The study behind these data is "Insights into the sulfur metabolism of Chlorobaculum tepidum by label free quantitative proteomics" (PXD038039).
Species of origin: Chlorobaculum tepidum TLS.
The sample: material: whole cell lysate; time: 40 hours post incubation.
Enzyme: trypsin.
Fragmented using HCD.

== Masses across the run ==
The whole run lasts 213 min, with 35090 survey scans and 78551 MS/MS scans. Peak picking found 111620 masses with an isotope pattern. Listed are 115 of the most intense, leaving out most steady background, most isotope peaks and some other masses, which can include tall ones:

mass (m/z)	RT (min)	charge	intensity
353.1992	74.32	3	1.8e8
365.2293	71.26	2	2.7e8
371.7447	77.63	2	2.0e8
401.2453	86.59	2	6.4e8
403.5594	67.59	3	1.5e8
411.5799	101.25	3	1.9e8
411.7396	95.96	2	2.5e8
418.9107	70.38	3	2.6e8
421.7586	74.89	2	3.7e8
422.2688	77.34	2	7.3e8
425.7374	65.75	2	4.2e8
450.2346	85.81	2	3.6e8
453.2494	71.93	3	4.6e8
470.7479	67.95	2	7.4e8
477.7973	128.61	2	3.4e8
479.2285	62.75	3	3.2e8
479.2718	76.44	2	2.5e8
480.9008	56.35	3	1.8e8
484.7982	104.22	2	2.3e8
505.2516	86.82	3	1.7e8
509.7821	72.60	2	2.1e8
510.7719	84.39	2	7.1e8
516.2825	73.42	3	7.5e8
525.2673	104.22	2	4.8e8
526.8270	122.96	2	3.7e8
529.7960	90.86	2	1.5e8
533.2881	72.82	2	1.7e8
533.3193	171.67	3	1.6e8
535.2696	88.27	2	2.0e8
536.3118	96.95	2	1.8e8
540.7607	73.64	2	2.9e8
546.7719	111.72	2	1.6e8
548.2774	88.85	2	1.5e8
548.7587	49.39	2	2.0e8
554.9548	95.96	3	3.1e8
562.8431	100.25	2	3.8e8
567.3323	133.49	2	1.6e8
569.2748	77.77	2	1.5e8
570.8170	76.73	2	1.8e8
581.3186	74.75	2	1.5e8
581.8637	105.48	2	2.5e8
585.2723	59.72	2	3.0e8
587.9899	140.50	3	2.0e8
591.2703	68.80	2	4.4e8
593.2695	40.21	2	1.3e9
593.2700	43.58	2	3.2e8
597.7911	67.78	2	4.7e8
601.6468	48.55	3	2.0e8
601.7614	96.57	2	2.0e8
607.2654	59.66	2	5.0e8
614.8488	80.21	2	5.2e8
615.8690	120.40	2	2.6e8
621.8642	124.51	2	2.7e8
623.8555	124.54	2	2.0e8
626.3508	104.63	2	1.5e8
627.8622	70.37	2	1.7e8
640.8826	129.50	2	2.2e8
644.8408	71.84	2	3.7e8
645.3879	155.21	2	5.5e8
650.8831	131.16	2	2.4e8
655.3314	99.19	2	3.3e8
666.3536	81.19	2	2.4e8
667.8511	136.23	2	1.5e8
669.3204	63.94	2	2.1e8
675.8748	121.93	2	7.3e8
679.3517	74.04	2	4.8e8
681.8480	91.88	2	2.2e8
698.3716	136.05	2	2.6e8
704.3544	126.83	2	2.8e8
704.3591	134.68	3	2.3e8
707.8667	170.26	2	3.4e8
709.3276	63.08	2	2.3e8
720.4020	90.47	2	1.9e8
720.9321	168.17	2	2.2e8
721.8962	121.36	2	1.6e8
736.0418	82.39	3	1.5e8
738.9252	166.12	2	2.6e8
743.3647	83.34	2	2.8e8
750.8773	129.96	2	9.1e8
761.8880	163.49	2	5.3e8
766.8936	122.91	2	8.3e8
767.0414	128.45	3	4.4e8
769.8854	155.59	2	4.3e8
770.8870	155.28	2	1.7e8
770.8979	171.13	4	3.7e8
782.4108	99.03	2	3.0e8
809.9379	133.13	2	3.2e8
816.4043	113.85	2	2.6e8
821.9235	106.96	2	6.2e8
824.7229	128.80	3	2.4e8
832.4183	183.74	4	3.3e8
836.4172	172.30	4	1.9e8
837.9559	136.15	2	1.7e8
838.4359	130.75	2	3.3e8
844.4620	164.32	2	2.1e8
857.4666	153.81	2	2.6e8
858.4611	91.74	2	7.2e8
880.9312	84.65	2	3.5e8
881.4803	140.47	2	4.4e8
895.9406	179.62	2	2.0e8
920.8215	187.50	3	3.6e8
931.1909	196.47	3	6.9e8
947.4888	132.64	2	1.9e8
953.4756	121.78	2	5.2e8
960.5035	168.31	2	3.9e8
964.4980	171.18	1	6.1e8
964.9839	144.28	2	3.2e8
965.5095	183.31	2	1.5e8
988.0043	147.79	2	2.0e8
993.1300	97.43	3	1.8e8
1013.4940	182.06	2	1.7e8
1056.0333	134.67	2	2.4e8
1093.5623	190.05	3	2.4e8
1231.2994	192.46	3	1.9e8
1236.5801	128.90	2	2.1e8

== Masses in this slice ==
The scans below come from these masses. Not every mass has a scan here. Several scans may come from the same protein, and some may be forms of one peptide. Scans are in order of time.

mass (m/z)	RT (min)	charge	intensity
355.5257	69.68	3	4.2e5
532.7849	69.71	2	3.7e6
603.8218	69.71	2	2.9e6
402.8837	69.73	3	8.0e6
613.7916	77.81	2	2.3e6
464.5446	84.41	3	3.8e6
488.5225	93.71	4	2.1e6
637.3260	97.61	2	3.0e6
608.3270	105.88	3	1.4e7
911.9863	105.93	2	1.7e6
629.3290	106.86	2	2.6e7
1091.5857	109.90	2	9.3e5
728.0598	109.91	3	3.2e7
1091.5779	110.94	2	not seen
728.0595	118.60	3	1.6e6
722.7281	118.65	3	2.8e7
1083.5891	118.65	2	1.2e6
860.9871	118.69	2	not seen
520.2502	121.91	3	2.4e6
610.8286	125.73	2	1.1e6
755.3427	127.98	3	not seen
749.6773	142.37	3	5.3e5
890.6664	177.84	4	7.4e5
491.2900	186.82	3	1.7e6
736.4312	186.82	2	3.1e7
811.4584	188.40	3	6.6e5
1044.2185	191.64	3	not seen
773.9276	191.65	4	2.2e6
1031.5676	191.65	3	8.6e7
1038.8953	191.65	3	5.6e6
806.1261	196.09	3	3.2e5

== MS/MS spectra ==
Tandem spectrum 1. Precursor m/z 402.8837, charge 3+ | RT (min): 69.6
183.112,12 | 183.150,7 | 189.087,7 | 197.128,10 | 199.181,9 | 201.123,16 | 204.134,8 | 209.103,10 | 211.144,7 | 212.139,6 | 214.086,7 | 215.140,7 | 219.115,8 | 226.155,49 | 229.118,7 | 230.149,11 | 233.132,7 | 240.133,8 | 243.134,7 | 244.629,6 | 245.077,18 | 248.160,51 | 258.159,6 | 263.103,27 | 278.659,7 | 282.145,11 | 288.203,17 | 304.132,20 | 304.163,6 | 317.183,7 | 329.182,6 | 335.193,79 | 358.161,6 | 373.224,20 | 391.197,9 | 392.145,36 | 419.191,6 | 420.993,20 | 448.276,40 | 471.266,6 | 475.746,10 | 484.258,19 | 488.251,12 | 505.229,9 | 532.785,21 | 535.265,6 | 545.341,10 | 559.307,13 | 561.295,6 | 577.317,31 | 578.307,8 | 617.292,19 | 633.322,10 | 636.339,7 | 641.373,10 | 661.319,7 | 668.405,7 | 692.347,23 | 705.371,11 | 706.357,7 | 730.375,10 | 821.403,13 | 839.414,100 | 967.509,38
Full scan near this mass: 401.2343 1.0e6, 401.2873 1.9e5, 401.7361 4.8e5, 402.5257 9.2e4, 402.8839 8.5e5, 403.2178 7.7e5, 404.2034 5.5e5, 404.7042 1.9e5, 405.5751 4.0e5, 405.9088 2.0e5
Possible sequences:
* AAPKFDELSTK	0.99
Protein: ATP synthase subunit beta 2 (atpD2, Q8KAC9)
Fragment ions: y2 = 248.160, y3 = 335.193, y4 = 448.276, y5 = 577.317, y6 = 692.347, y7 = 839.414, y8 = 967.509, y8 2+ = 484.258, y9 2+ = 532.785, b3 = 240.133, y2-H2O = 230.149, y3-H2O = 317.183, y5-H2O = 559.307, y7-H2O = 821.403, y8-NH3 2+ = 475.746, a3 = 212.139, LS-H2O internal = 183.112, ST internal = 189.087, LS internal = 201.123, EL-CO internal = 215.140, PK internal = 226.155, EL internal = 243.134, DE internal = 245.077, FD internal = 263.103, DEL internal = 358.161, PKF internal = 373.224, KFD internal = 391.197, FDE internal = 392.145, PKFD internal = 488.251, FDEL internal = 505.229, PKFDE internal = 617.292, PKFDEL internal = 730.375

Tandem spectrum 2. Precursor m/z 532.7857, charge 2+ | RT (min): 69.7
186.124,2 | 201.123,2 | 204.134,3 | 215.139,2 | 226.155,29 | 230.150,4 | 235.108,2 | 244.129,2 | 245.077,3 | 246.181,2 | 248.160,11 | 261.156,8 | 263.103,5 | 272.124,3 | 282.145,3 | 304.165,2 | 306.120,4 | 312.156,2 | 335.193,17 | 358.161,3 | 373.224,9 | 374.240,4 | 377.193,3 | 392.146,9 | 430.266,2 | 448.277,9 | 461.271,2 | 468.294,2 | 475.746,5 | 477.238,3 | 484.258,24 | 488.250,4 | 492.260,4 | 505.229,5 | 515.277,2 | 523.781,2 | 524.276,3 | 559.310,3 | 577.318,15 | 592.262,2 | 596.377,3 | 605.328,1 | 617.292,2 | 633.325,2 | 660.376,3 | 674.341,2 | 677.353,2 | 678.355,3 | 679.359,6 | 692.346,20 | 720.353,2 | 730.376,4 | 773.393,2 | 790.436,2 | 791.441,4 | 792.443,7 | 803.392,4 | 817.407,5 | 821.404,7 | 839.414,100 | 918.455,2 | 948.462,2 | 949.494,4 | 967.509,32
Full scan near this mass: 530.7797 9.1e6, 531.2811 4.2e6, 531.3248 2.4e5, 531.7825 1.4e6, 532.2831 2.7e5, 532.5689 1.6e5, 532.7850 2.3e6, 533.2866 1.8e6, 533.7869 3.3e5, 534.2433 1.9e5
Compared with scan 1, this peptide measures about 142.07 Da lighter. The two peak together, so the shorter may have broken off the longer in the ion source. Shared peaks include scan 1's y2, y3, y4, y5, y6, y7, y8 and y8 2+.
Possible sequences:
* PKFDELSTK	0.99
Protein: ATP synthase subunit beta 2 (atpD2, Q8KAC9)
Fragment ions: y2 = 248.160, y3 = 335.193, y4 = 448.277, y5 = 577.318, y6 = 692.346, y7 = 839.414, y8 = 967.509, y8 2+ = 484.258, b2 = 226.155, b3 = 373.224, b4 = 488.250, b5 = 617.292, b6 = 730.376, b7 = 817.407, b8 = 918.455, y2-H2O = 230.150, y4-H2O = 430.266, y5-H2O = 559.310, y6-H2O = 674.341, y7-H2O = 821.404, y8-H2O = 949.494, y8-NH3 2+ = 475.746, p-H2O 2+ = 523.781, p-NH3 2+ = 524.276, LS internal = 201.123, FD-CO internal = 235.108, DE internal = 245.077, FD internal = 263.103, DEL internal = 358.161, FDE internal = 392.146, FDEL internal = 505.229

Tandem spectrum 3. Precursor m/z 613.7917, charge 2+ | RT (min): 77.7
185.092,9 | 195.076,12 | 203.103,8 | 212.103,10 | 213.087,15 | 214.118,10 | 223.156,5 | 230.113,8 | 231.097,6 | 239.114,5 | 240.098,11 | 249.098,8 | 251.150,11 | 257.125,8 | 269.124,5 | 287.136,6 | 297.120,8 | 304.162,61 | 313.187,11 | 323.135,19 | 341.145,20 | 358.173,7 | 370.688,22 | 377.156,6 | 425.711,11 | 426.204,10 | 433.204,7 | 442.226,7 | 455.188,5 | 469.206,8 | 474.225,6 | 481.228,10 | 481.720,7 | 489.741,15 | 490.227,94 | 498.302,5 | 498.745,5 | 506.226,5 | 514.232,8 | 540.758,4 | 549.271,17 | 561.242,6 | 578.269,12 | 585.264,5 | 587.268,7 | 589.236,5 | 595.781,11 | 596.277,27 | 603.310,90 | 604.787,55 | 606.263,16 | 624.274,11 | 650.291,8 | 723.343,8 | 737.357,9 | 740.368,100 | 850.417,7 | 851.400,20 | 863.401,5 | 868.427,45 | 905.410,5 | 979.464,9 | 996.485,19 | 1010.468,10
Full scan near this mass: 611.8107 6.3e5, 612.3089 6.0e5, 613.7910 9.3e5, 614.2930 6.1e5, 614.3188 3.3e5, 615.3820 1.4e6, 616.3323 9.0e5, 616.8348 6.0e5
Possible sequences:
* ETQQHLGEER	0.99
Protein: ATP synthase subunit beta 2 (atpD2, Q8KAC9)
Fragment ions: y2 = 304.162, y3 = 433.204, y4 = 490.227, y5 = 603.310, y6 = 740.368, y6 2+ = 370.688, y7 = 868.427, y8 = 996.485, y8 2+ = 498.745, y9 2+ = 549.271, b2 = 231.097, b5 = 624.274, b6 = 737.357, y2-NH3 = 287.136, y6-NH3 = 723.343, y7-H2O = 850.417, y7-NH3 = 851.400, y7-H2O 2+ = 425.711, y7-NH3 2+ = 426.204, y8-NH3 = 979.464, y8-H2O 2+ = 489.741, y9-NH3 2+ = 540.758, b2-H2O = 213.087, b3-H2O = 341.145, b4-H2O = 469.206, b5-H2O = 606.263, b8-H2O = 905.410, a2 = 203.103, a5 = 596.277, p-H2O 2+ = 604.787, TQ-H2O internal = 212.103, HL-CO internal = 223.156, TQ internal = 230.113, HL internal = 251.150, QQ internal = 257.125, TQQ internal = 358.173

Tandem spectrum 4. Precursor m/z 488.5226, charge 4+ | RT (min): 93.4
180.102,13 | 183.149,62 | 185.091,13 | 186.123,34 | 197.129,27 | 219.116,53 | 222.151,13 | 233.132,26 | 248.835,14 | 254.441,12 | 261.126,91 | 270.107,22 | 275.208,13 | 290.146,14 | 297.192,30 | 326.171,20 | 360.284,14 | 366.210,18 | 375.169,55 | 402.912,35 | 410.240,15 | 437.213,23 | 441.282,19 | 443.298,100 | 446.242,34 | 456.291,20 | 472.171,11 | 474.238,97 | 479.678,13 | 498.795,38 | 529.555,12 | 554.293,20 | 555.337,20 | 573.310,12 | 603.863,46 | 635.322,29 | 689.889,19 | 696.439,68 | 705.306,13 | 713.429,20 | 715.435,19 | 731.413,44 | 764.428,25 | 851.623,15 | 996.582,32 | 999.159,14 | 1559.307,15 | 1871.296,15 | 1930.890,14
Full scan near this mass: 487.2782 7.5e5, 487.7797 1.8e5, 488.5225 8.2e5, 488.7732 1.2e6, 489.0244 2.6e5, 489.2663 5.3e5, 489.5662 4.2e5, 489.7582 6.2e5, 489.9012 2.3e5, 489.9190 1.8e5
Possible sequences:
* M(ox)LNVVGDPIDGKGPVPAKK	0.99
Protein: ATP synthase subunit beta 2 (atpD2, Q8KAC9)
Fragment ions: y2 = 275.208, y4 = 443.298, y4 2+ = 222.151, y7 = 696.439, y9 2+ = 441.282, y10 = 996.582, y10 2+ = 498.795, y11 2+ = 555.337, y12 2+ = 603.863, y12 3+ = 402.912, y14 2+ = 689.889, b2 = 261.126, b3 = 375.169, b4 = 474.238, b5 = 573.310, b2-CH4SO = 197.129, b4-CH4SO = 410.240, a2 = 233.132, a4 = 446.242, GK internal = 186.123, GDP internal = 270.107, PAK internal = 297.192, DPI internal = 326.171

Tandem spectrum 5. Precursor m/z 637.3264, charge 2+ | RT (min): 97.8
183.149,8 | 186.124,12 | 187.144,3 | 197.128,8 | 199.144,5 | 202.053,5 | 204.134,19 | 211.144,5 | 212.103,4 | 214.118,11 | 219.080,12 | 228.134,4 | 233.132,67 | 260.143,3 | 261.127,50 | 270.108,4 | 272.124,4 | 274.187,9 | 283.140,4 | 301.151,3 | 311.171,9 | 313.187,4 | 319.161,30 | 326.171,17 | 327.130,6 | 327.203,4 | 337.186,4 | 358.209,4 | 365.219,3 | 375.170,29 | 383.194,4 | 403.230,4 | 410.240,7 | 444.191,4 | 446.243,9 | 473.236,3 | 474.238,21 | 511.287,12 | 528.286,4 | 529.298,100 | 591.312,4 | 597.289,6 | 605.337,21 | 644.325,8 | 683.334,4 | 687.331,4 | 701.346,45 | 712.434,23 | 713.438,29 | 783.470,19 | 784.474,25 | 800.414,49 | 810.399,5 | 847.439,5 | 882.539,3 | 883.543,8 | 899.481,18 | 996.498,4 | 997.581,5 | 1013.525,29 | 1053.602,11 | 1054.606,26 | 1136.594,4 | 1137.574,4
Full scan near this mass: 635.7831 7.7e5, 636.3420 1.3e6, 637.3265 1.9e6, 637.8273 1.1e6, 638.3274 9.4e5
Against scan 4, the neutral mass is about 677.42 Da lighter. Shared peaks include scan 4's b2, b3 and b4. Moved by the same mass: scan 4's y10 to 319.161 (y3 here).
Possible sequences:
* M(ox)LNVVGDPIDGK	0.99
Protein: ATP synthase subunit beta 2 (atpD2, Q8KAC9)
Fragment ions: y2 = 204.134, y3 = 319.161, y5 = 529.298, y6 = 644.325, y7 = 701.346, y8 = 800.414, y9 = 899.481, y10 = 1013.525, b2 = 261.127, b3 = 375.170, b4 = 474.238, y2-H2O = 186.124, y3-H2O = 301.151, y5-H2O = 511.287, y7-H2O = 683.334, y10-NH3 = 996.498, b2-CH4SO = 197.128, b3-CH4SO = 311.171, b4-CH4SO = 410.240, a2 = 233.132, a4 = 446.243, PI-CO internal = 183.149, VV internal = 199.144, PI internal = 211.144, NV internal = 214.118, LN internal = 228.134, GDP internal = 270.108, VGD internal = 272.124, NVV internal = 313.187, DPI internal = 326.171, LNV internal = 327.203, GDPI internal = 383.194

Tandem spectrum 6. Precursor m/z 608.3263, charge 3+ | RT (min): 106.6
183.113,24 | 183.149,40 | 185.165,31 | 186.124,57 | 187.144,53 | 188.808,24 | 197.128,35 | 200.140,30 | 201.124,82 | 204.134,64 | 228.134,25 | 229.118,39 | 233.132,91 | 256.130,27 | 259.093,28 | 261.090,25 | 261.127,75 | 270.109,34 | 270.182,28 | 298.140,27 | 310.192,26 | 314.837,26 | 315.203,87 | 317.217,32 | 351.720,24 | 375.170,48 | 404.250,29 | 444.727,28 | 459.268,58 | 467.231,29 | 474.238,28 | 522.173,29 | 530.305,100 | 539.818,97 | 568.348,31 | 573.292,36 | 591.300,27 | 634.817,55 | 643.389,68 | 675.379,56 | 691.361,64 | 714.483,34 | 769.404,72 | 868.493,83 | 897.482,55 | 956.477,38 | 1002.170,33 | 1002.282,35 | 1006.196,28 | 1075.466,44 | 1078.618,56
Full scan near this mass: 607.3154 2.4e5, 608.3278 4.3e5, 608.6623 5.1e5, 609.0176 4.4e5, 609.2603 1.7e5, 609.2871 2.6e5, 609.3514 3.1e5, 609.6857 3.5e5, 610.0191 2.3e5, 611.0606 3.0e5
Compared with scan 4, this peptide measures about 128.10 Da lighter. Shared peaks include scan 4's b2, b3 and b4. Shifted by that mass, divided by the ion's charge: scan 4's y7 to 568.348 (y6 here), y10 to 868.493 (y9 here), y12 2+ to 539.818 (y11 2+ here).
Possible sequences:
* M(ox)LNVVGDPIDGKGPVPAK	0.90
Protein: ATP synthase subunit beta 2 (atpD2, Q8KAC9)
Fragment ions: y3 = 315.203, y6 = 568.348, y9 = 868.493, y11 = 1078.618, y11 2+ = 539.818, y14 2+ = 675.379, b2 = 261.127, b3 = 375.170, b4 = 474.238, y2-H2O = 200.140, y2-NH3 = 201.124, b2-CH4SO = 197.128, a2 = 233.132, GDP internal = 270.109

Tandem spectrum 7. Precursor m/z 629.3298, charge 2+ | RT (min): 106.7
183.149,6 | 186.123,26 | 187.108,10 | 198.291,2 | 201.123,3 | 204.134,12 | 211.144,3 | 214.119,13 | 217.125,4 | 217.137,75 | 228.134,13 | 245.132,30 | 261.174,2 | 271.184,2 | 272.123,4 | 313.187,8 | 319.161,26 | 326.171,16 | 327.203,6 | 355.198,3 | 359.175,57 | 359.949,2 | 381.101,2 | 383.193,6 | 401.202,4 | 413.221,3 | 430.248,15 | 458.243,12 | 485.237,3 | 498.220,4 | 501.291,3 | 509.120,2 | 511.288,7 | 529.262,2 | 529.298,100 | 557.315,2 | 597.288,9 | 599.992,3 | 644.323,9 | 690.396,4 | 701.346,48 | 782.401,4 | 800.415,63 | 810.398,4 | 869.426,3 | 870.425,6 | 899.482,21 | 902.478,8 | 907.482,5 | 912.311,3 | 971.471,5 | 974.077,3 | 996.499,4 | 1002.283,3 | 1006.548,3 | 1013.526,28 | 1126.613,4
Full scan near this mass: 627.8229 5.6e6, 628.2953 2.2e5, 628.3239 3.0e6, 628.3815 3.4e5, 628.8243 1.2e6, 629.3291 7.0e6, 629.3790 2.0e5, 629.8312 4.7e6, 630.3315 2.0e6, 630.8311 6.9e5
Against scan 5, this peptide measures about 15.99 Da lighter. Shared peaks include scan 5's y2, y3, y5, y6, y7, y8, y9 and y10. Moved by the same mass: that scan's b2 to 245.132, b3 to 359.175, b4 to 458.243.
Possible sequences:
* MLNVVGDPIDGK	0.99
Protein: ATP synthase subunit beta 2 (atpD2, Q8KAC9)
Fragment ions: y2 = 204.134, y3 = 319.161, y5 = 529.298, y6 = 644.323, y7 = 701.346, y8 = 800.415, y9 = 899.482, y10 = 1013.526, y11 = 1126.613, b2 = 245.132, b3 = 359.175, b4 = 458.243, b5 = 557.315, y2-H2O = 186.123, y2-NH3 = 187.108, y5-H2O = 511.288, y8-H2O = 782.401, y10-NH3 = 996.499, a2 = 217.137, a4 = 430.248, PI-CO internal = 183.149, PI internal = 211.144, NV internal = 214.119, LN internal = 228.134, VGD internal = 272.123, NVV internal = 313.187, DPI internal = 326.171, LNV internal = 327.203, GDPI internal = 383.193

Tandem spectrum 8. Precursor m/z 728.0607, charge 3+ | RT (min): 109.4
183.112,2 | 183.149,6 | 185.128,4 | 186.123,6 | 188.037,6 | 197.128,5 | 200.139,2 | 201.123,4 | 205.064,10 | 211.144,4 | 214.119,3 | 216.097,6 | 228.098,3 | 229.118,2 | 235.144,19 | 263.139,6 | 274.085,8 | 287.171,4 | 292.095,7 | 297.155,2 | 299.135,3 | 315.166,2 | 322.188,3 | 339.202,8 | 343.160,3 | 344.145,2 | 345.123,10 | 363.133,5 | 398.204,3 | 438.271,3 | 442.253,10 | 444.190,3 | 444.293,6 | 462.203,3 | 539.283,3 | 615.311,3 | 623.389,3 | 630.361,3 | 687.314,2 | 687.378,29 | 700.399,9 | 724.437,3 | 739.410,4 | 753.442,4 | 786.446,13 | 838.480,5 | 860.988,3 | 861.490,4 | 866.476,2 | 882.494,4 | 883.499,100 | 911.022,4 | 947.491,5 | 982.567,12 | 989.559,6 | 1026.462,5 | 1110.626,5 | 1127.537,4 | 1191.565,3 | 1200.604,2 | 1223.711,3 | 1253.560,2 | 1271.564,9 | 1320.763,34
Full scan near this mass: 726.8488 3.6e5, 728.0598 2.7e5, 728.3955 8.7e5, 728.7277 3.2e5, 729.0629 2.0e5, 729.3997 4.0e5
Possible sequences:
* GM(ox)SAVNTGKPIQVPVGGEVLGR	0.99
Protein: ATP synthase subunit beta 2 (atpD2, Q8KAC9)
Fragment ions: y4 = 444.293, y5 2+ = 287.171, y6 = 630.361, y7 = 687.378, y8 = 786.446, y9 = 883.499, y9 2+ = 442.253, y10 = 982.567, y11 = 1110.626, y12 = 1223.711, y13 = 1320.763, y15 2+ = 753.442, y17 2+ = 860.988, y20 2+ = 989.559, b2 = 205.064, b3 = 292.095, b4 = 363.133, b5 = 462.203, b12 = 1200.604, y9-NH3 = 866.476, b3-CH4SO = 228.098, b3-H2O = 274.085, b4-CH4SO = 299.135, b4-H2O = 345.123, b5-CH4SO = 398.204, b5-H2O = 444.190, PI-CO internal = 183.149, GK internal = 186.123, VP internal = 197.128, EV-CO internal = 201.123, PI internal = 211.144, VN internal = 214.119, NT internal = 216.097, EV internal = 229.118, VNT-H2O internal = 297.155, VNT internal = 315.166, PIQ internal = 339.202, VGGE internal = 343.160, PIQV internal = 438.271, PVGGEV internal = 539.283, y17 2+ 13C = 861.490

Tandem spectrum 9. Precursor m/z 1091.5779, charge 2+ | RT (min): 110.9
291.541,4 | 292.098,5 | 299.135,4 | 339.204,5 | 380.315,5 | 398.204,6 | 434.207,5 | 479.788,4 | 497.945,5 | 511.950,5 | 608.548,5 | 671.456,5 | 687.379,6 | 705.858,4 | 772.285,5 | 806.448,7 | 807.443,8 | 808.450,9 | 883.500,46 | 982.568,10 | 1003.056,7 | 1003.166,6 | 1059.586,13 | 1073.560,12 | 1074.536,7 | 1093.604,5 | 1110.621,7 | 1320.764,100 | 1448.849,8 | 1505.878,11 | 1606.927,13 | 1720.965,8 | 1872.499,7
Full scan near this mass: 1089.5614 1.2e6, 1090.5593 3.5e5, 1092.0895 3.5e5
Same neutral mass as scan 8, at another charge, but 2 min later. The peaks in common include that scan's b3, y7, y9, y10, y11 and y13.
Possible sequences:
* GM(ox)SAVNTGKPIQVPVGGEVLGR	0.90
Protein: ATP synthase subunit beta 2 (atpD2, Q8KAC9)
Fragment ions: y7 = 687.379, y9 = 883.500, y10 = 982.568, y11 = 1110.621, y13 = 1320.764, y14 = 1448.849, y15 = 1505.878, y16 = 1606.927, y17 = 1720.965, b3 = 292.098, y11-NH3 = 1093.604, b4-CH4SO = 299.135, b5-CH4SO = 398.204, p-CH4SO 2+ = 1059.586, PIQ internal = 339.204

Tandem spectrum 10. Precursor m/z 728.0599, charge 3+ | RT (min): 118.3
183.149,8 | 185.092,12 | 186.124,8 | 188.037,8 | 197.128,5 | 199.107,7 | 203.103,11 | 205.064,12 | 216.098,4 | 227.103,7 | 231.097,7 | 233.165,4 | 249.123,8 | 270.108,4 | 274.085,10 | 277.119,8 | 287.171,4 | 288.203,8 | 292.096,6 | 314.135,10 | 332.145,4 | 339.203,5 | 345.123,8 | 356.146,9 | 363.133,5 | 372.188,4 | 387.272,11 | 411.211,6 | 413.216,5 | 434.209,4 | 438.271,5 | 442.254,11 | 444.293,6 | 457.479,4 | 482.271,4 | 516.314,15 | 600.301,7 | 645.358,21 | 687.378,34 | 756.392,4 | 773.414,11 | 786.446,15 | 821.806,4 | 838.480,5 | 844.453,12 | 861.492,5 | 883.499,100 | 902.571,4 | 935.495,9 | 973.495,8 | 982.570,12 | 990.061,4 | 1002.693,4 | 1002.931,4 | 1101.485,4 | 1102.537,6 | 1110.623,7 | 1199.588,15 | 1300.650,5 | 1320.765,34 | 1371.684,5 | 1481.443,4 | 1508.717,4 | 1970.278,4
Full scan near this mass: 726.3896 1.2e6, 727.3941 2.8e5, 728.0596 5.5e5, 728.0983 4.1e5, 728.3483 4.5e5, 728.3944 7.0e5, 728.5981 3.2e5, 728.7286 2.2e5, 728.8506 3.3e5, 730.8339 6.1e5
The same precursor as scan 8, but 9 min later. Recurring here: that scan's y5 2+, y7, y8, y9, y9 2+, y10, y11 and y13.
Possible sequences:
* GM(ox)SAVNTGKPIQVPVGGEVLGR	0.99
Protein: ATP synthase subunit beta 2 (atpD2, Q8KAC9)
Fragment ions: y4 = 444.293, y5 2+ = 287.171, y7 = 687.378, y8 = 786.446, y9 = 883.499, y9 2+ = 442.254, y10 = 982.570, y11 = 1110.623, y13 = 1320.765, b2 = 205.064, b3 = 292.096, b4 = 363.133, b3-H2O = 274.085, b4-H2O = 345.123, GK internal = 186.124, VP internal = 197.128, NT internal = 216.098, PIQ internal = 339.203, SAVN internal = 372.188, PIQV internal = 438.271
Probably mixed in: TTEFLWQEGHTAHATPEEAQEEVIR/4 at m/z 728.10, with b2 = 203.103, y2 = 288.203, b3 = 332.145, y3 = 387.272, y4 = 516.314, y5 = 645.358, y6 = 773.414, y7 = 844.453, y8 = 973.495, y9 = 1102.537, y10 = 1199.588, y12 = 1371.684

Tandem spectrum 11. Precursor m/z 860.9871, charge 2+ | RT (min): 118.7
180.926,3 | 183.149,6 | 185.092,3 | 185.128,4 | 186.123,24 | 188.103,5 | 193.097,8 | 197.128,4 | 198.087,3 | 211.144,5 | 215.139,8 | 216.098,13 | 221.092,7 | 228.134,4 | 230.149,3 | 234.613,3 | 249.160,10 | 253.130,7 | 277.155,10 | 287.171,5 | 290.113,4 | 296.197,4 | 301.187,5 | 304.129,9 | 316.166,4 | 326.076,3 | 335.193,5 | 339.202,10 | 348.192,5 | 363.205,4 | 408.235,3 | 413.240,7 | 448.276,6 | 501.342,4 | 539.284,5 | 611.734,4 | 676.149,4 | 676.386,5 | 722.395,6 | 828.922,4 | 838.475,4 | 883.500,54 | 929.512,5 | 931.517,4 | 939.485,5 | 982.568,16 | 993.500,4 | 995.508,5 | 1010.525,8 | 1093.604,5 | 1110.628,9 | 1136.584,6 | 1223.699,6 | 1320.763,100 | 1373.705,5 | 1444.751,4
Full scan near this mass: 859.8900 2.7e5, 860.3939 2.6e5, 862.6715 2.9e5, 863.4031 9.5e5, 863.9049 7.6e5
Compared with scan 9, this peptide measures about 461.18 Da lighter. Shared peaks include scan 9's y9, y10, y11 and y13.
Possible sequences:
* NTGKPIQVPVGGEVLGR	0.90
Protein: ATP synthase subunit beta 2 (atpD2, Q8KAC9)
Fragment ions: y9 = 883.500, y10 = 982.568, y11 = 1110.628, y13 = 1320.763, b2 = 216.098, b8 = 838.475, y11-NH3 = 1093.604, b2-H2O = 198.087, a2 = 188.103, PI-CO internal = 183.149, GK internal = 186.123, VP internal = 197.128, PI internal = 211.144, QV internal = 228.134, TGK internal = 287.171, VPV internal = 296.197, PIQ internal = 339.202, PVGGEV internal = 539.284

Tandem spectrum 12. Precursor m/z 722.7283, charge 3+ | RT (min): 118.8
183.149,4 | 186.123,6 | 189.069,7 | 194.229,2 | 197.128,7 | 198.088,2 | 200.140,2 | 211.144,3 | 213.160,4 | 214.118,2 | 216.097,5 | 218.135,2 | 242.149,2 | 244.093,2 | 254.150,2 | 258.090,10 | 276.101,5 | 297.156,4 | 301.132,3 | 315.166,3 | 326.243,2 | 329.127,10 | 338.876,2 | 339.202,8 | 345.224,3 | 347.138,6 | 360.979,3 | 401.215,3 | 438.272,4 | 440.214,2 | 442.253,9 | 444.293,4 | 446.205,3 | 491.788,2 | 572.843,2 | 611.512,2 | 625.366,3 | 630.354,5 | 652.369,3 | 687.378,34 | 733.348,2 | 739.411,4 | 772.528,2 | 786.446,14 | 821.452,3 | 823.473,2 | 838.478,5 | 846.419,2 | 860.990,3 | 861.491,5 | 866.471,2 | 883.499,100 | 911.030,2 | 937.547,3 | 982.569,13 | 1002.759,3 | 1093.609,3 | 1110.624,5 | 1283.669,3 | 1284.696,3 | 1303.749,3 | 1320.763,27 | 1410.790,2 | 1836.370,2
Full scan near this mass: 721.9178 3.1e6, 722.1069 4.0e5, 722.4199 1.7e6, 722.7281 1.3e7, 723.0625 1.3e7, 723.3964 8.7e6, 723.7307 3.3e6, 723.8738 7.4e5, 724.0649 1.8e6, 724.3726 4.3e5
Compared with scan 9, the neutral mass is about 15.98 Da lighter. The peaks in common include scan 9's y7, y9, y10, y11 and y13.
Possible sequences:
* GMSAVNTGKPIQVPVGGEVLGR	0.99
Protein: ATP synthase subunit beta 2 (atpD2, Q8KAC9)
Fragment ions: y3 = 345.224, y4 = 444.293, y6 = 630.354, y7 = 687.378, y8 = 786.446, y9 = 883.499, y9 2+ = 442.253, y10 = 982.569, y10 2+ = 491.788, y11 = 1110.624, y13 = 1320.763, y17 2+ = 860.990, b2 = 189.069, b3 = 276.101, b4 = 347.138, b5 = 446.205, b9 = 846.419, b13 = 1283.669, y9-NH3 = 866.471, y11-NH3 = 1093.609, y13-NH3 2+ = 652.369, b3-H2O = 258.090, b4-H2O = 329.127, PI-CO internal = 183.149, GK internal = 186.123, VP internal = 197.128, NT-H2O internal = 198.088, PI internal = 211.144, VL internal = 213.160, VN internal = 214.118, NT internal = 216.097, IQ internal = 242.149, GGE internal = 244.093, PVG internal = 254.150, VNT-H2O internal = 297.156, VNT internal = 315.166, PIQ internal = 339.202, NTGK internal = 401.215, PIQV internal = 438.272, PVGGE internal = 440.214, y17 2+ 13C = 861.491

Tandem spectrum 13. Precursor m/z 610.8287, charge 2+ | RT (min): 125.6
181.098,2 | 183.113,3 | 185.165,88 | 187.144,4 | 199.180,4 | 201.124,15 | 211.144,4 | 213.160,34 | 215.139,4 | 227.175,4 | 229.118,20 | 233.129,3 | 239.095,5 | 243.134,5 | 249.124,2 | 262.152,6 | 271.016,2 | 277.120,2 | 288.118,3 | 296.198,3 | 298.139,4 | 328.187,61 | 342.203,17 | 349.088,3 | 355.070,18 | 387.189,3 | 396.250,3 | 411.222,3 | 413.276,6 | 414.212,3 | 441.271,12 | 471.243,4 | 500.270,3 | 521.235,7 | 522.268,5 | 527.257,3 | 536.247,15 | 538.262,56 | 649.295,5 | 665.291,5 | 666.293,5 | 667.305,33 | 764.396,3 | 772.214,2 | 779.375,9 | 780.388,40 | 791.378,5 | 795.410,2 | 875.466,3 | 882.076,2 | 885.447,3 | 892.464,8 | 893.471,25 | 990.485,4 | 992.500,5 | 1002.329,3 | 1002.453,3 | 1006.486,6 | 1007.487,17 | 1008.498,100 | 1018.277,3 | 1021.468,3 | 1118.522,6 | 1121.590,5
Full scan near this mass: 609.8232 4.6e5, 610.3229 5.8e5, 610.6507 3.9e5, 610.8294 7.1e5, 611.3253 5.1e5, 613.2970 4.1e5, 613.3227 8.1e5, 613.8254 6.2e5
Possible sequences:
* VIDLLEP(ox)YSR	0.75
Protein: ATP synthase subunit beta 2 (atpD2, Q8KAC9), if the peptide is right
Fragment ions: y2 = 262.152, y4 = 538.262, y5 = 667.305, y6 = 780.388, y7 = 893.471, y8 = 1008.498, y9 = 1121.590, b2 = 213.160, b3 = 328.187, b4 = 441.271, y4-NH3 = 521.235, y5-H2O = 649.295, y7-H2O = 875.466, y8-H2O = 990.485, a2 = 185.165, a4 = 413.276, LL-CO internal = 199.180, ID-CO internal = 201.124, LE-CO internal = 215.139, LL internal = 227.175, ID internal = 229.118, LE internal = 243.134, P(ox)Y-CO internal = 249.124, P(ox)Y internal = 277.120, IDL internal = 342.203, DLLE internal = 471.243

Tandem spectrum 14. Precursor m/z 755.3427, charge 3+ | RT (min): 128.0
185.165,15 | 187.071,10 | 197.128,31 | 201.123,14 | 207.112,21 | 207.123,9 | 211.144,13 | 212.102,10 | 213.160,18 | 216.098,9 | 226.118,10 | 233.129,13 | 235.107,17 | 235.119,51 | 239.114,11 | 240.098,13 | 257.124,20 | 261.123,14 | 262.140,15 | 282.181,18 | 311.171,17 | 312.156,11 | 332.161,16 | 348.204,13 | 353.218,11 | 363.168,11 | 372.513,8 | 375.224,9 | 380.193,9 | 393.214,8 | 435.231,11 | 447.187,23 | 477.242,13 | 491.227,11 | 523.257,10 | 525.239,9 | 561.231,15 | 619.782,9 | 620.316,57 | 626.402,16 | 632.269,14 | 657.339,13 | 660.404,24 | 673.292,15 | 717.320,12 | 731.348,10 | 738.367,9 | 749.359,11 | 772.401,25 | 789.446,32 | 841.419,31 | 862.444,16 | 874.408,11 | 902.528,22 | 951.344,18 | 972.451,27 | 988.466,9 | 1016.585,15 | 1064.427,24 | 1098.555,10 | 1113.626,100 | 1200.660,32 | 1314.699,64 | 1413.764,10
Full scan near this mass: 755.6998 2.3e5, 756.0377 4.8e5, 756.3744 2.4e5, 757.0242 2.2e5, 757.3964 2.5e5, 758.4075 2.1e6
Possible sequences:
* TREGNDLWHEMM(ox)ESGVIDK with an M+1 precursor	0.35
* TREGNDLWHEM(ox)MESGVIDK with an M+1 precursor	0.35
Protein: ATP synthase subunit beta 2 (atpD2, Q8KAC9), if the peptide is right
Fragment ions (top candidate): y2 = 262.140, y3 = 375.224, b6 = 673.292, b8 = 972.451, b10 2+ = 619.782

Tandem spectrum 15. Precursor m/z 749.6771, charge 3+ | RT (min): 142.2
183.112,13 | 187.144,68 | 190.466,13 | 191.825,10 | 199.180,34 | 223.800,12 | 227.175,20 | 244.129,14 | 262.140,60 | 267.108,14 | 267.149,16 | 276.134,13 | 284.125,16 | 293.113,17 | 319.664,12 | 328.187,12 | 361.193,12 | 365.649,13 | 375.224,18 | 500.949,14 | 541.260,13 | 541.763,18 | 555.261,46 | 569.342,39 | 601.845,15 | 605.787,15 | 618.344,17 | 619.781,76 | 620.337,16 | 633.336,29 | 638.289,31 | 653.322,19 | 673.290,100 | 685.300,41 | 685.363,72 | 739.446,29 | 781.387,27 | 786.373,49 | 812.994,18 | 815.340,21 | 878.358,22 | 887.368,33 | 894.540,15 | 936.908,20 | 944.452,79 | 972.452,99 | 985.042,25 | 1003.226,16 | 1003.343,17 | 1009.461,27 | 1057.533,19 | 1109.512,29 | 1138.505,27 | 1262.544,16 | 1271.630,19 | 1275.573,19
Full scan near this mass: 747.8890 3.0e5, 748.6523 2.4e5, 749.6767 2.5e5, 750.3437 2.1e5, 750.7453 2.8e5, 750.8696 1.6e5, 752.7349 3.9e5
Possible sequences:
* TREGNDLWHEMMESGVIDK	0.99
Protein: ATP synthase subunit beta 2 (atpD2, Q8KAC9)
Fragment ions: y2 = 262.140, y3 = 375.224, y6 = 618.344, y9 = 1009.461, y10 = 1138.505, y11 = 1275.573, y11 2+ = 638.289, b6 = 673.290, b7 = 786.373, b8 = 972.452, b9 = 1109.512, b9 2+ = 555.261, b10 2+ = 619.781, b11 2+ = 685.300, b13 2+ = 815.340, b15 2+ = 887.368, b16 2+ = 936.908, y2-H2O = 244.129, b15-H2O 2+ = 878.358, a8 = 944.452, HE internal = 267.108, VID internal = 328.187

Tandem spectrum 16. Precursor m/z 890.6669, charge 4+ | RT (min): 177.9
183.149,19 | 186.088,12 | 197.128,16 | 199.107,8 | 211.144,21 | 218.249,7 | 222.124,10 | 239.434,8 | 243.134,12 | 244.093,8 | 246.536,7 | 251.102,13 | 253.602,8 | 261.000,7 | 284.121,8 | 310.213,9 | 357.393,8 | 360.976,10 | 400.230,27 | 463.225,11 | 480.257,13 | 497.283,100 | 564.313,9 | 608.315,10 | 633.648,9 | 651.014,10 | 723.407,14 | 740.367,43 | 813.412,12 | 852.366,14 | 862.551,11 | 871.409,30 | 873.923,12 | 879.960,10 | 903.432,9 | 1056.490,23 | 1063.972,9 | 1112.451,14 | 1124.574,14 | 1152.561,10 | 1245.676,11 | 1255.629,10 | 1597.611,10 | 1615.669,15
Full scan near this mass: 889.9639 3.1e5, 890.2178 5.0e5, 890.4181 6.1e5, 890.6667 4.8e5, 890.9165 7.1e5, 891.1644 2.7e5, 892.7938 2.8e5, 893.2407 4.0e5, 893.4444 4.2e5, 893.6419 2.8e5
Possible sequences:
* EGNDLWHEMMESGVIDKTALVFGQMNEPPGAR with an M+1 precursor	0.90
Protein: ATP synthase subunit beta 2 (atpD2, Q8KAC9)
Fragment ions: y4 = 400.230, y5 = 497.283, y7 = 740.367, y8 = 871.409, y10 = 1056.490, b7 = 852.366, b9 = 1112.451, y5-NH3 = 480.257, y6-H2O = 608.315, b19-NH3 2+ = 1063.972, GQ internal = 186.088, NE internal = 244.093

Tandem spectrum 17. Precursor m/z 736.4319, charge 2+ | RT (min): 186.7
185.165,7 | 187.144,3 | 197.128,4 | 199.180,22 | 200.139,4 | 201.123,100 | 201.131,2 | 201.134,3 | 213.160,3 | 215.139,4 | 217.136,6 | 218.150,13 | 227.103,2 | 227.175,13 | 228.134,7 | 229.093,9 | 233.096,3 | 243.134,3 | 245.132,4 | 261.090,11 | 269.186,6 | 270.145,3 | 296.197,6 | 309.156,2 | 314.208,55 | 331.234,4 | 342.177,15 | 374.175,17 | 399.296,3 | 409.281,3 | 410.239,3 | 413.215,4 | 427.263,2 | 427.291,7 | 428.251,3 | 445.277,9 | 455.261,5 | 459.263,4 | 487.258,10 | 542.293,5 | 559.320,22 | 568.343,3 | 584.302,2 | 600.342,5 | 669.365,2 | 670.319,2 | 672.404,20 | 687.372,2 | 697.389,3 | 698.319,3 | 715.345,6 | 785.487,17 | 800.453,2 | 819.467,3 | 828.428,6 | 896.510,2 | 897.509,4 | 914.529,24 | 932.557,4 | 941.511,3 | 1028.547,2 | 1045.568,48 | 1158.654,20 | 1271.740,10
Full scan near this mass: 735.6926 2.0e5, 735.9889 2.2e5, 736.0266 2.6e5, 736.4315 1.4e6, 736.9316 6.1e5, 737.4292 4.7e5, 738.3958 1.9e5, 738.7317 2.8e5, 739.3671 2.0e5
Possible sequences:
* TVLIMELINNIAK	0.99
Protein: ATP synthase subunit beta 2 (atpD2, Q8KAC9)
Fragment ions: y2 = 218.150, y3 = 331.234, y4 = 445.277, y5 = 559.320, y6 = 672.404, y7 = 785.487, y8 = 914.529, y9 = 1045.568, y10 = 1158.654, y11 = 1271.740, b2 = 201.123, b3 = 314.208, b4 = 427.291, b6 = 687.372, b7 = 800.453, y2-H2O = 200.139, y4-H2O = 427.263, y4-NH3 = 428.251, y5-NH3 = 542.293, y8-NH3 = 897.509, y9-NH3 = 1028.547, b3-H2O = 296.197, b4-H2O = 409.281, b6-H2O = 669.365, a4 = 399.296, VL-CO internal = 185.165, LI-CO internal = 199.180, VL internal = 213.160, EL-CO internal = 215.139, IM-CO internal = 217.136, LI internal = 227.175, IN internal = 228.134, NN internal = 229.093, ME-CO internal = 233.096, EL internal = 243.134, IM internal = 245.132, ME internal = 261.090, INN internal = 342.177, IME internal = 374.175, NNIA internal = 413.215, LINN internal = 455.261, LIME internal = 487.258

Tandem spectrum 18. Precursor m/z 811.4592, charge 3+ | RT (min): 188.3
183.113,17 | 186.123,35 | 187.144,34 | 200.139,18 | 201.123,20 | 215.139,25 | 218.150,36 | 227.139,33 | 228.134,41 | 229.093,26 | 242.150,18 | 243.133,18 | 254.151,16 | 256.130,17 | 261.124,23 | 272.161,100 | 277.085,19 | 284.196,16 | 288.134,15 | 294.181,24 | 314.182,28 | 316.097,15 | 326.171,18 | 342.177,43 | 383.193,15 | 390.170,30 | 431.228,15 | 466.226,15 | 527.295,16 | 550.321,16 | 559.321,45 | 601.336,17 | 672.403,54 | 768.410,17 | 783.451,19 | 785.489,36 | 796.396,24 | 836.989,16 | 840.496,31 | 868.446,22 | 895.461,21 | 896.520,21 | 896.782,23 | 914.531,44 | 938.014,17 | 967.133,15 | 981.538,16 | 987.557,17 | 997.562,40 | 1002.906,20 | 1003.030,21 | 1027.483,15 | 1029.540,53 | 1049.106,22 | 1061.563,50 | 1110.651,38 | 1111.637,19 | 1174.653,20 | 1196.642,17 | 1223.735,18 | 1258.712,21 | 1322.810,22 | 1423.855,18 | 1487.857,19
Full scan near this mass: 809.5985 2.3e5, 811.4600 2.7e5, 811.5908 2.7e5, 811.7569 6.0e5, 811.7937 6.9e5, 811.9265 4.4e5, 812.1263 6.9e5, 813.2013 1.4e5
Against scan 17, the neutral mass is about 960.51 Da heavier. Recurring here: scan 17's y2, y5, y6, y7 and y8.
Possible sequences:
* TGLFGGAGVGKTVLIM(ox)ELINNIAK	0.90
Protein: ATP synthase subunit beta 2 (atpD2, Q8KAC9)
Fragment ions: y2 = 218.150, y5 = 559.321, y6 = 672.403, y7 = 785.489, y8 = 914.531, y9 = 1061.563, y10 = 1174.653, y13 = 1487.857, y15 2+ = 836.989, b3 = 272.161, b14 = 1258.712, y2-H2O = 200.139, y2-NH3 = 201.123, y8-H2O = 896.520, y9-CH4SO = 997.562, y10-CH4SO = 1110.651, y11-CH4SO = 1223.735, y12-CH4SO = 1322.810, y13-CH4SO = 1423.855, b3-H2O = 254.151, b12-NH3 = 1029.540, AGV internal = 228.134, INN internal = 342.177, IM(ox)E internal = 390.170

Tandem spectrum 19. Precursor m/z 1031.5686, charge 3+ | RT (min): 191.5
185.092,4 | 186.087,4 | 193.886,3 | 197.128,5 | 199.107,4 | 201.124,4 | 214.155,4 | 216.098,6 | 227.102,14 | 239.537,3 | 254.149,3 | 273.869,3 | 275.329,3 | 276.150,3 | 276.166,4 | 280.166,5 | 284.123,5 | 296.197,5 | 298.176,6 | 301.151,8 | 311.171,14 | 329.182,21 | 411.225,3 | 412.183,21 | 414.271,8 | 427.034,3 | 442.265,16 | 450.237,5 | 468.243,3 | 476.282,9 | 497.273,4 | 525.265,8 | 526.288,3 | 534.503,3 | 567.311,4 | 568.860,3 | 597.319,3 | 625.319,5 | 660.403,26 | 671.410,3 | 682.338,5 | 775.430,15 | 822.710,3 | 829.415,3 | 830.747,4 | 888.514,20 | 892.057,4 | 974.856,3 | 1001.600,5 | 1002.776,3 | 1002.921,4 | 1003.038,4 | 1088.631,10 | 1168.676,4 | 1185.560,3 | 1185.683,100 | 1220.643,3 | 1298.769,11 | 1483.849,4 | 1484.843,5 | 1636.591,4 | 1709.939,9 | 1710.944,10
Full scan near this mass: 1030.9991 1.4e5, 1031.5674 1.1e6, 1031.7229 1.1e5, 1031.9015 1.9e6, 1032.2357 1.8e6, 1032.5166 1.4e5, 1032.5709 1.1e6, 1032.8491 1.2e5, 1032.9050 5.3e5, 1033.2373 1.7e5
Possible sequences:
* ISQIIGPVVDVDFPEGQLPSILDALTVTR	0.99
Protein: ATP synthase subunit beta 2 (atpD2, Q8KAC9)
Fragment ions: y2 = 276.166, y4 = 476.282, y6 = 660.403, y7 = 775.430, y8 = 888.514, y9 = 1001.600, y10 = 1088.631, y11 = 1185.683, y12 = 1298.769, y14 = 1483.849, y16 = 1709.939, b2 = 201.124, b3 = 329.182, b4 = 442.265, b3-H2O = 311.171, a4 = 414.271, PS internal = 185.092, GQ internal = 186.087, PV internal = 197.128, PE-CO internal = 199.107, SQ internal = 216.098, PE internal = 227.102, GPV internal = 254.149, LPS-H2O internal = 280.166, PEG internal = 284.123, PVV internal = 296.197, LPS internal = 298.176, PVVD internal = 411.225, PEGQ internal = 412.183, PEGQL internal = 525.265, PSILD internal = 526.288, PVVDVD internal = 625.319, y14 13C = 1484.843, y16 13C = 1710.944

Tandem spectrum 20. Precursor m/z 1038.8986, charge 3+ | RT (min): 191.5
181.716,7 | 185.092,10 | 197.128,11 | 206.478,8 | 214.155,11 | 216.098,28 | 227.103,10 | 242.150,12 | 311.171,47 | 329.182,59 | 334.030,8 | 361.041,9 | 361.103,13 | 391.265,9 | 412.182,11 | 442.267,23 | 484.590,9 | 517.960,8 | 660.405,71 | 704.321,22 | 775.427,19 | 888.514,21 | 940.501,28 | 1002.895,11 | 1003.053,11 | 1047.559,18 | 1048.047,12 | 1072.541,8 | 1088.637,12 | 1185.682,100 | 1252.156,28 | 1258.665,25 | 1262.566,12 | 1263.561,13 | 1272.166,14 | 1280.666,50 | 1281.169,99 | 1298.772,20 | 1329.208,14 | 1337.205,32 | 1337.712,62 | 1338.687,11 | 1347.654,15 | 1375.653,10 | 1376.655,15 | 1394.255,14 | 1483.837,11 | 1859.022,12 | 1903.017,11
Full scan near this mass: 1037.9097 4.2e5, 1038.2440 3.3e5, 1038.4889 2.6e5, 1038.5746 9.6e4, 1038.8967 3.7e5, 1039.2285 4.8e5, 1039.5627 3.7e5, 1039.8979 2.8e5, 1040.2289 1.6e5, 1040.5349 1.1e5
Possible sequences:
* ISQIIGPVVDVDFPEGQLPSILDALTVTR + a sodium ion in place of a proton (+21.982 Da) (site open)	0.40
Protein: ATP synthase subunit beta 2 (atpD2, Q8KAC9), if the peptide is right
Fragment ions: y6 = 660.405, y7 = 775.427, y8 = 888.514, y10 = 1088.637, y11 = 1185.682, y12 = 1298.772, y14 = 1483.837, y23 2+ = 1252.156, y24 2+ = 1280.666, y25 2+ = 1337.205, b3 = 329.182, b4 = 442.267, b12 = 1258.665, y24-NH3 2+ = 1272.166, b3-H2O = 311.171, PS internal = 185.092, PV internal = 197.128, QI-CO internal = 214.155, SQ internal = 216.098, PE internal = 227.103, QI internal = 242.150, PEGQ internal = 412.182, y24 2+ 13C = 1281.169, y25 2+ 13C = 1337.712

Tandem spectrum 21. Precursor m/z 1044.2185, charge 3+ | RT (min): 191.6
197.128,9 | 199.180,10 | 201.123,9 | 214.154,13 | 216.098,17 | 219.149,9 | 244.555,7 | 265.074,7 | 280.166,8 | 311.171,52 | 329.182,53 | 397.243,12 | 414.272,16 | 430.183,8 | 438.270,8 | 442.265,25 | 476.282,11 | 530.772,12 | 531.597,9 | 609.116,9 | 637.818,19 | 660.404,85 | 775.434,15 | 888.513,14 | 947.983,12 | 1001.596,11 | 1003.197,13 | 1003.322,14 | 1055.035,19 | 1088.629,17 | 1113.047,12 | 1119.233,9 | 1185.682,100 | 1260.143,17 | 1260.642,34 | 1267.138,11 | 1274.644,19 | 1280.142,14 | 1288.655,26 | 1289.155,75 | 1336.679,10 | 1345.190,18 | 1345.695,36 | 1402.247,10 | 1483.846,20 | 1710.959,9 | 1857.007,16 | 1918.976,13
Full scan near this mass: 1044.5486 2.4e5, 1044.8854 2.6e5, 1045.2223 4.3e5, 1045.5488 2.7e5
Against scan 19, the neutral mass is about 37.95 Da heavier. Recurring here: scan 19's y4, y6, y7, y8, y9, y10, y11 and y14.
Possible sequences:
* ISQIIGPVVDVDFPEGQLPSILDALTVTR and a potassium ion in place of a proton (+37.956 Da), position not fixed by the fragments	0.90
Protein: ATP synthase subunit beta 2 (atpD2, Q8KAC9)
Fragment ions: y4 = 476.282, y6 = 660.404, y7 = 775.434, y8 = 888.513, y9 = 1001.596, y10 = 1088.629, y11 = 1185.682, y14 = 1483.846, y17 = 1857.007, y19 2+ = 1055.035, y23 2+ = 1260.143, y24 2+ = 1288.655, y25 2+ = 1345.190, b2 = 201.123, b3 = 329.182, b4 = 442.265, b12 = 1274.644, y24-NH3 2+ = 1280.142, y25-NH3 2+ = 1336.679, b3-H2O = 311.171, a4 = 414.272, PV internal = 197.128, SQ internal = 216.098, y23 2+ 13C = 1260.642, y24 2+ 13C = 1289.155, y25 2+ 13C = 1345.695

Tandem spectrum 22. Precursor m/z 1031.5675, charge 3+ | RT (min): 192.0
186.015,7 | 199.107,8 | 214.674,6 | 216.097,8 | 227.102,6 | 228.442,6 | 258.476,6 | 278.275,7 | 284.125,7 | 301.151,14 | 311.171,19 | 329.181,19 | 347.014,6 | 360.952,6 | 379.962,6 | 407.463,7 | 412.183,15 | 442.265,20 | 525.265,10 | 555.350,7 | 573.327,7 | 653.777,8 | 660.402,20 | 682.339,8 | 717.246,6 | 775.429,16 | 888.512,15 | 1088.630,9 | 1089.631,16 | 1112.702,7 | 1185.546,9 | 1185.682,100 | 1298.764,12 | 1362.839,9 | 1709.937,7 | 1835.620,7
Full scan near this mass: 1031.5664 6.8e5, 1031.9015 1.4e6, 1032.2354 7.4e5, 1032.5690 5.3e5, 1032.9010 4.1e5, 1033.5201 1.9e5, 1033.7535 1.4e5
The same precursor as scan 19. Recurring here: scan 19's b4, y6, y7, y8, y10, y11, y12 and y16.
Possible sequences:
* ISQIIGPVVDVDFPEGQLPSILDALTVTR	0.90
Protein: ATP synthase subunit beta 2 (atpD2, Q8KAC9)
Fragment ions: y6 = 660.402, y7 = 775.429, y8 = 888.512, y10 = 1088.630, y11 = 1185.682, y12 = 1298.764, y16 = 1709.937, b3 = 329.181, b4 = 442.265, b5 = 555.350, b3-H2O = 311.171, PE-CO internal = 199.107, SQ internal = 216.097, PE internal = 227.102, PEG internal = 284.125, PEGQ internal = 412.183, PEGQL internal = 525.265

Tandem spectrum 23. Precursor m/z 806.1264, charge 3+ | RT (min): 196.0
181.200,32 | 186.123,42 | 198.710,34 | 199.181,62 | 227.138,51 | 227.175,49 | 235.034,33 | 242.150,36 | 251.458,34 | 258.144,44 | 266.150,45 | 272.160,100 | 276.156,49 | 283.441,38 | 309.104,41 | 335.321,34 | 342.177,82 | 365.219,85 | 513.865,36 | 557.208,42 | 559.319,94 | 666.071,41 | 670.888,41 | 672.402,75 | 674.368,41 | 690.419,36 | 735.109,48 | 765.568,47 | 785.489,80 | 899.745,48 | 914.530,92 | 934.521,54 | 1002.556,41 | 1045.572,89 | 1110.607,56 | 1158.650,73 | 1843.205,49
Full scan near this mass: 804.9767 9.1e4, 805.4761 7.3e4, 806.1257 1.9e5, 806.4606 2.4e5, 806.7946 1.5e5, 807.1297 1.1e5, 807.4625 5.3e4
Against scan 18, this peptide measures about 16.00 Da lighter. The peaks in common include scan 18's b3, y5, y6, y7 and y8. Moved by the same mass: scan 18's y9 to 1045.572, y10 to 1158.650.
Possible sequences:
* TGLFGGAGVGKTVLIMELINNIAK	0.90
Protein: ATP synthase subunit beta 2 (atpD2, Q8KAC9)
Fragment ions: y5 = 559.319, y6 = 672.402, y7 = 785.489, y8 = 914.530, y9 = 1045.572, y10 = 1158.650, b3 = 272.160, INN internal = 342.177

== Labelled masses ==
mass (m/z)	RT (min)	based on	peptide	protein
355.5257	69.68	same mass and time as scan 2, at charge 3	PKFDELSTK	atpD2
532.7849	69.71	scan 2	PKFDELSTK	atpD2
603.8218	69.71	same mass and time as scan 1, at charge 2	AAPKFDELSTK	atpD2
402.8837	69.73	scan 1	AAPKFDELSTK	atpD2
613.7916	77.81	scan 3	ETQQHLGEER	atpD2
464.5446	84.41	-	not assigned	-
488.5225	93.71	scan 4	M(ox)LNVVGDPIDGKGPVPAKK	atpD2
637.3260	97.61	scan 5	M(ox)LNVVGDPIDGK	atpD2
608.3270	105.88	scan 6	M(ox)LNVVGDPIDGKGPVPAK	atpD2
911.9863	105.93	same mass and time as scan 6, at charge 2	M(ox)LNVVGDPIDGKGPVPAK	atpD2
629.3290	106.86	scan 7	MLNVVGDPIDGK	atpD2
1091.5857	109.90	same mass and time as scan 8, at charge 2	GM(ox)SAVNTGKPIQVPVGGEVLGR	atpD2
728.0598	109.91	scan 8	GM(ox)SAVNTGKPIQVPVGGEVLGR	atpD2
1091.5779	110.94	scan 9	GM(ox)SAVNTGKPIQVPVGGEVLGR	atpD2
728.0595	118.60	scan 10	GM(ox)SAVNTGKPIQVPVGGEVLGR	atpD2
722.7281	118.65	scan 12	GMSAVNTGKPIQVPVGGEVLGR	atpD2
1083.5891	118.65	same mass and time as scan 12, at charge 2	GMSAVNTGKPIQVPVGGEVLGR	atpD2
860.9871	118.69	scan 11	NTGKPIQVPVGGEVLGR	atpD2
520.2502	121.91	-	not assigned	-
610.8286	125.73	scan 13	VIDLLEP(ox)YSR (uncertain)	atpD2, if the peptide is right
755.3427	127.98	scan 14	TREGNDLWHEMM(ox)ESGVIDK with an M+1 precursor (only a guess)	atpD2, if the peptide is right
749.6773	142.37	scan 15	TREGNDLWHEMMESGVIDK	atpD2
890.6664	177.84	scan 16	EGNDLWHEMMESGVIDKTALVFGQMNEPPGAR with an M+1 precursor	atpD2
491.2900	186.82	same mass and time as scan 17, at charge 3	TVLIMELINNIAK	atpD2
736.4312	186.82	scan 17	TVLIMELINNIAK	atpD2
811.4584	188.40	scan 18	TGLFGGAGVGKTVLIM(ox)ELINNIAK	atpD2
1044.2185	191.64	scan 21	ISQIIGPVVDVDFPEGQLPSILDALTVTR + a potassium ion in place of a proton (+37.956 Da) (site open)	atpD2
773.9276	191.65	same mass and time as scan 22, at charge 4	ISQIIGPVVDVDFPEGQLPSILDALTVTR	atpD2
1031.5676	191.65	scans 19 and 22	ISQIIGPVVDVDFPEGQLPSILDALTVTR	atpD2
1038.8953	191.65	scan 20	ISQIIGPVVDVDFPEGQLPSILDALTVTR with a sodium ion in place of a proton (+21.982 Da) (unlocalised) (only a guess)	atpD2, if the peptide is right
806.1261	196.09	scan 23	TGLFGGAGVGKTVLIMELINNIAK	atpD2

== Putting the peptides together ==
- Scans 1, 2, 3, 4, 5, 6, 7, 8, 9, 10, 11, 12, 15, 16, 17, 18, 19, 21, 22 and 23: 13 peptides of ATP synthase subunit beta 2 (atpD2, Q8KAC9). These scans cover residues 6-34, 43-52, 67-107, 114-124, 147-170 and 185-218 of its 462 residues. Scans 13, 14 and 20 may belong here too.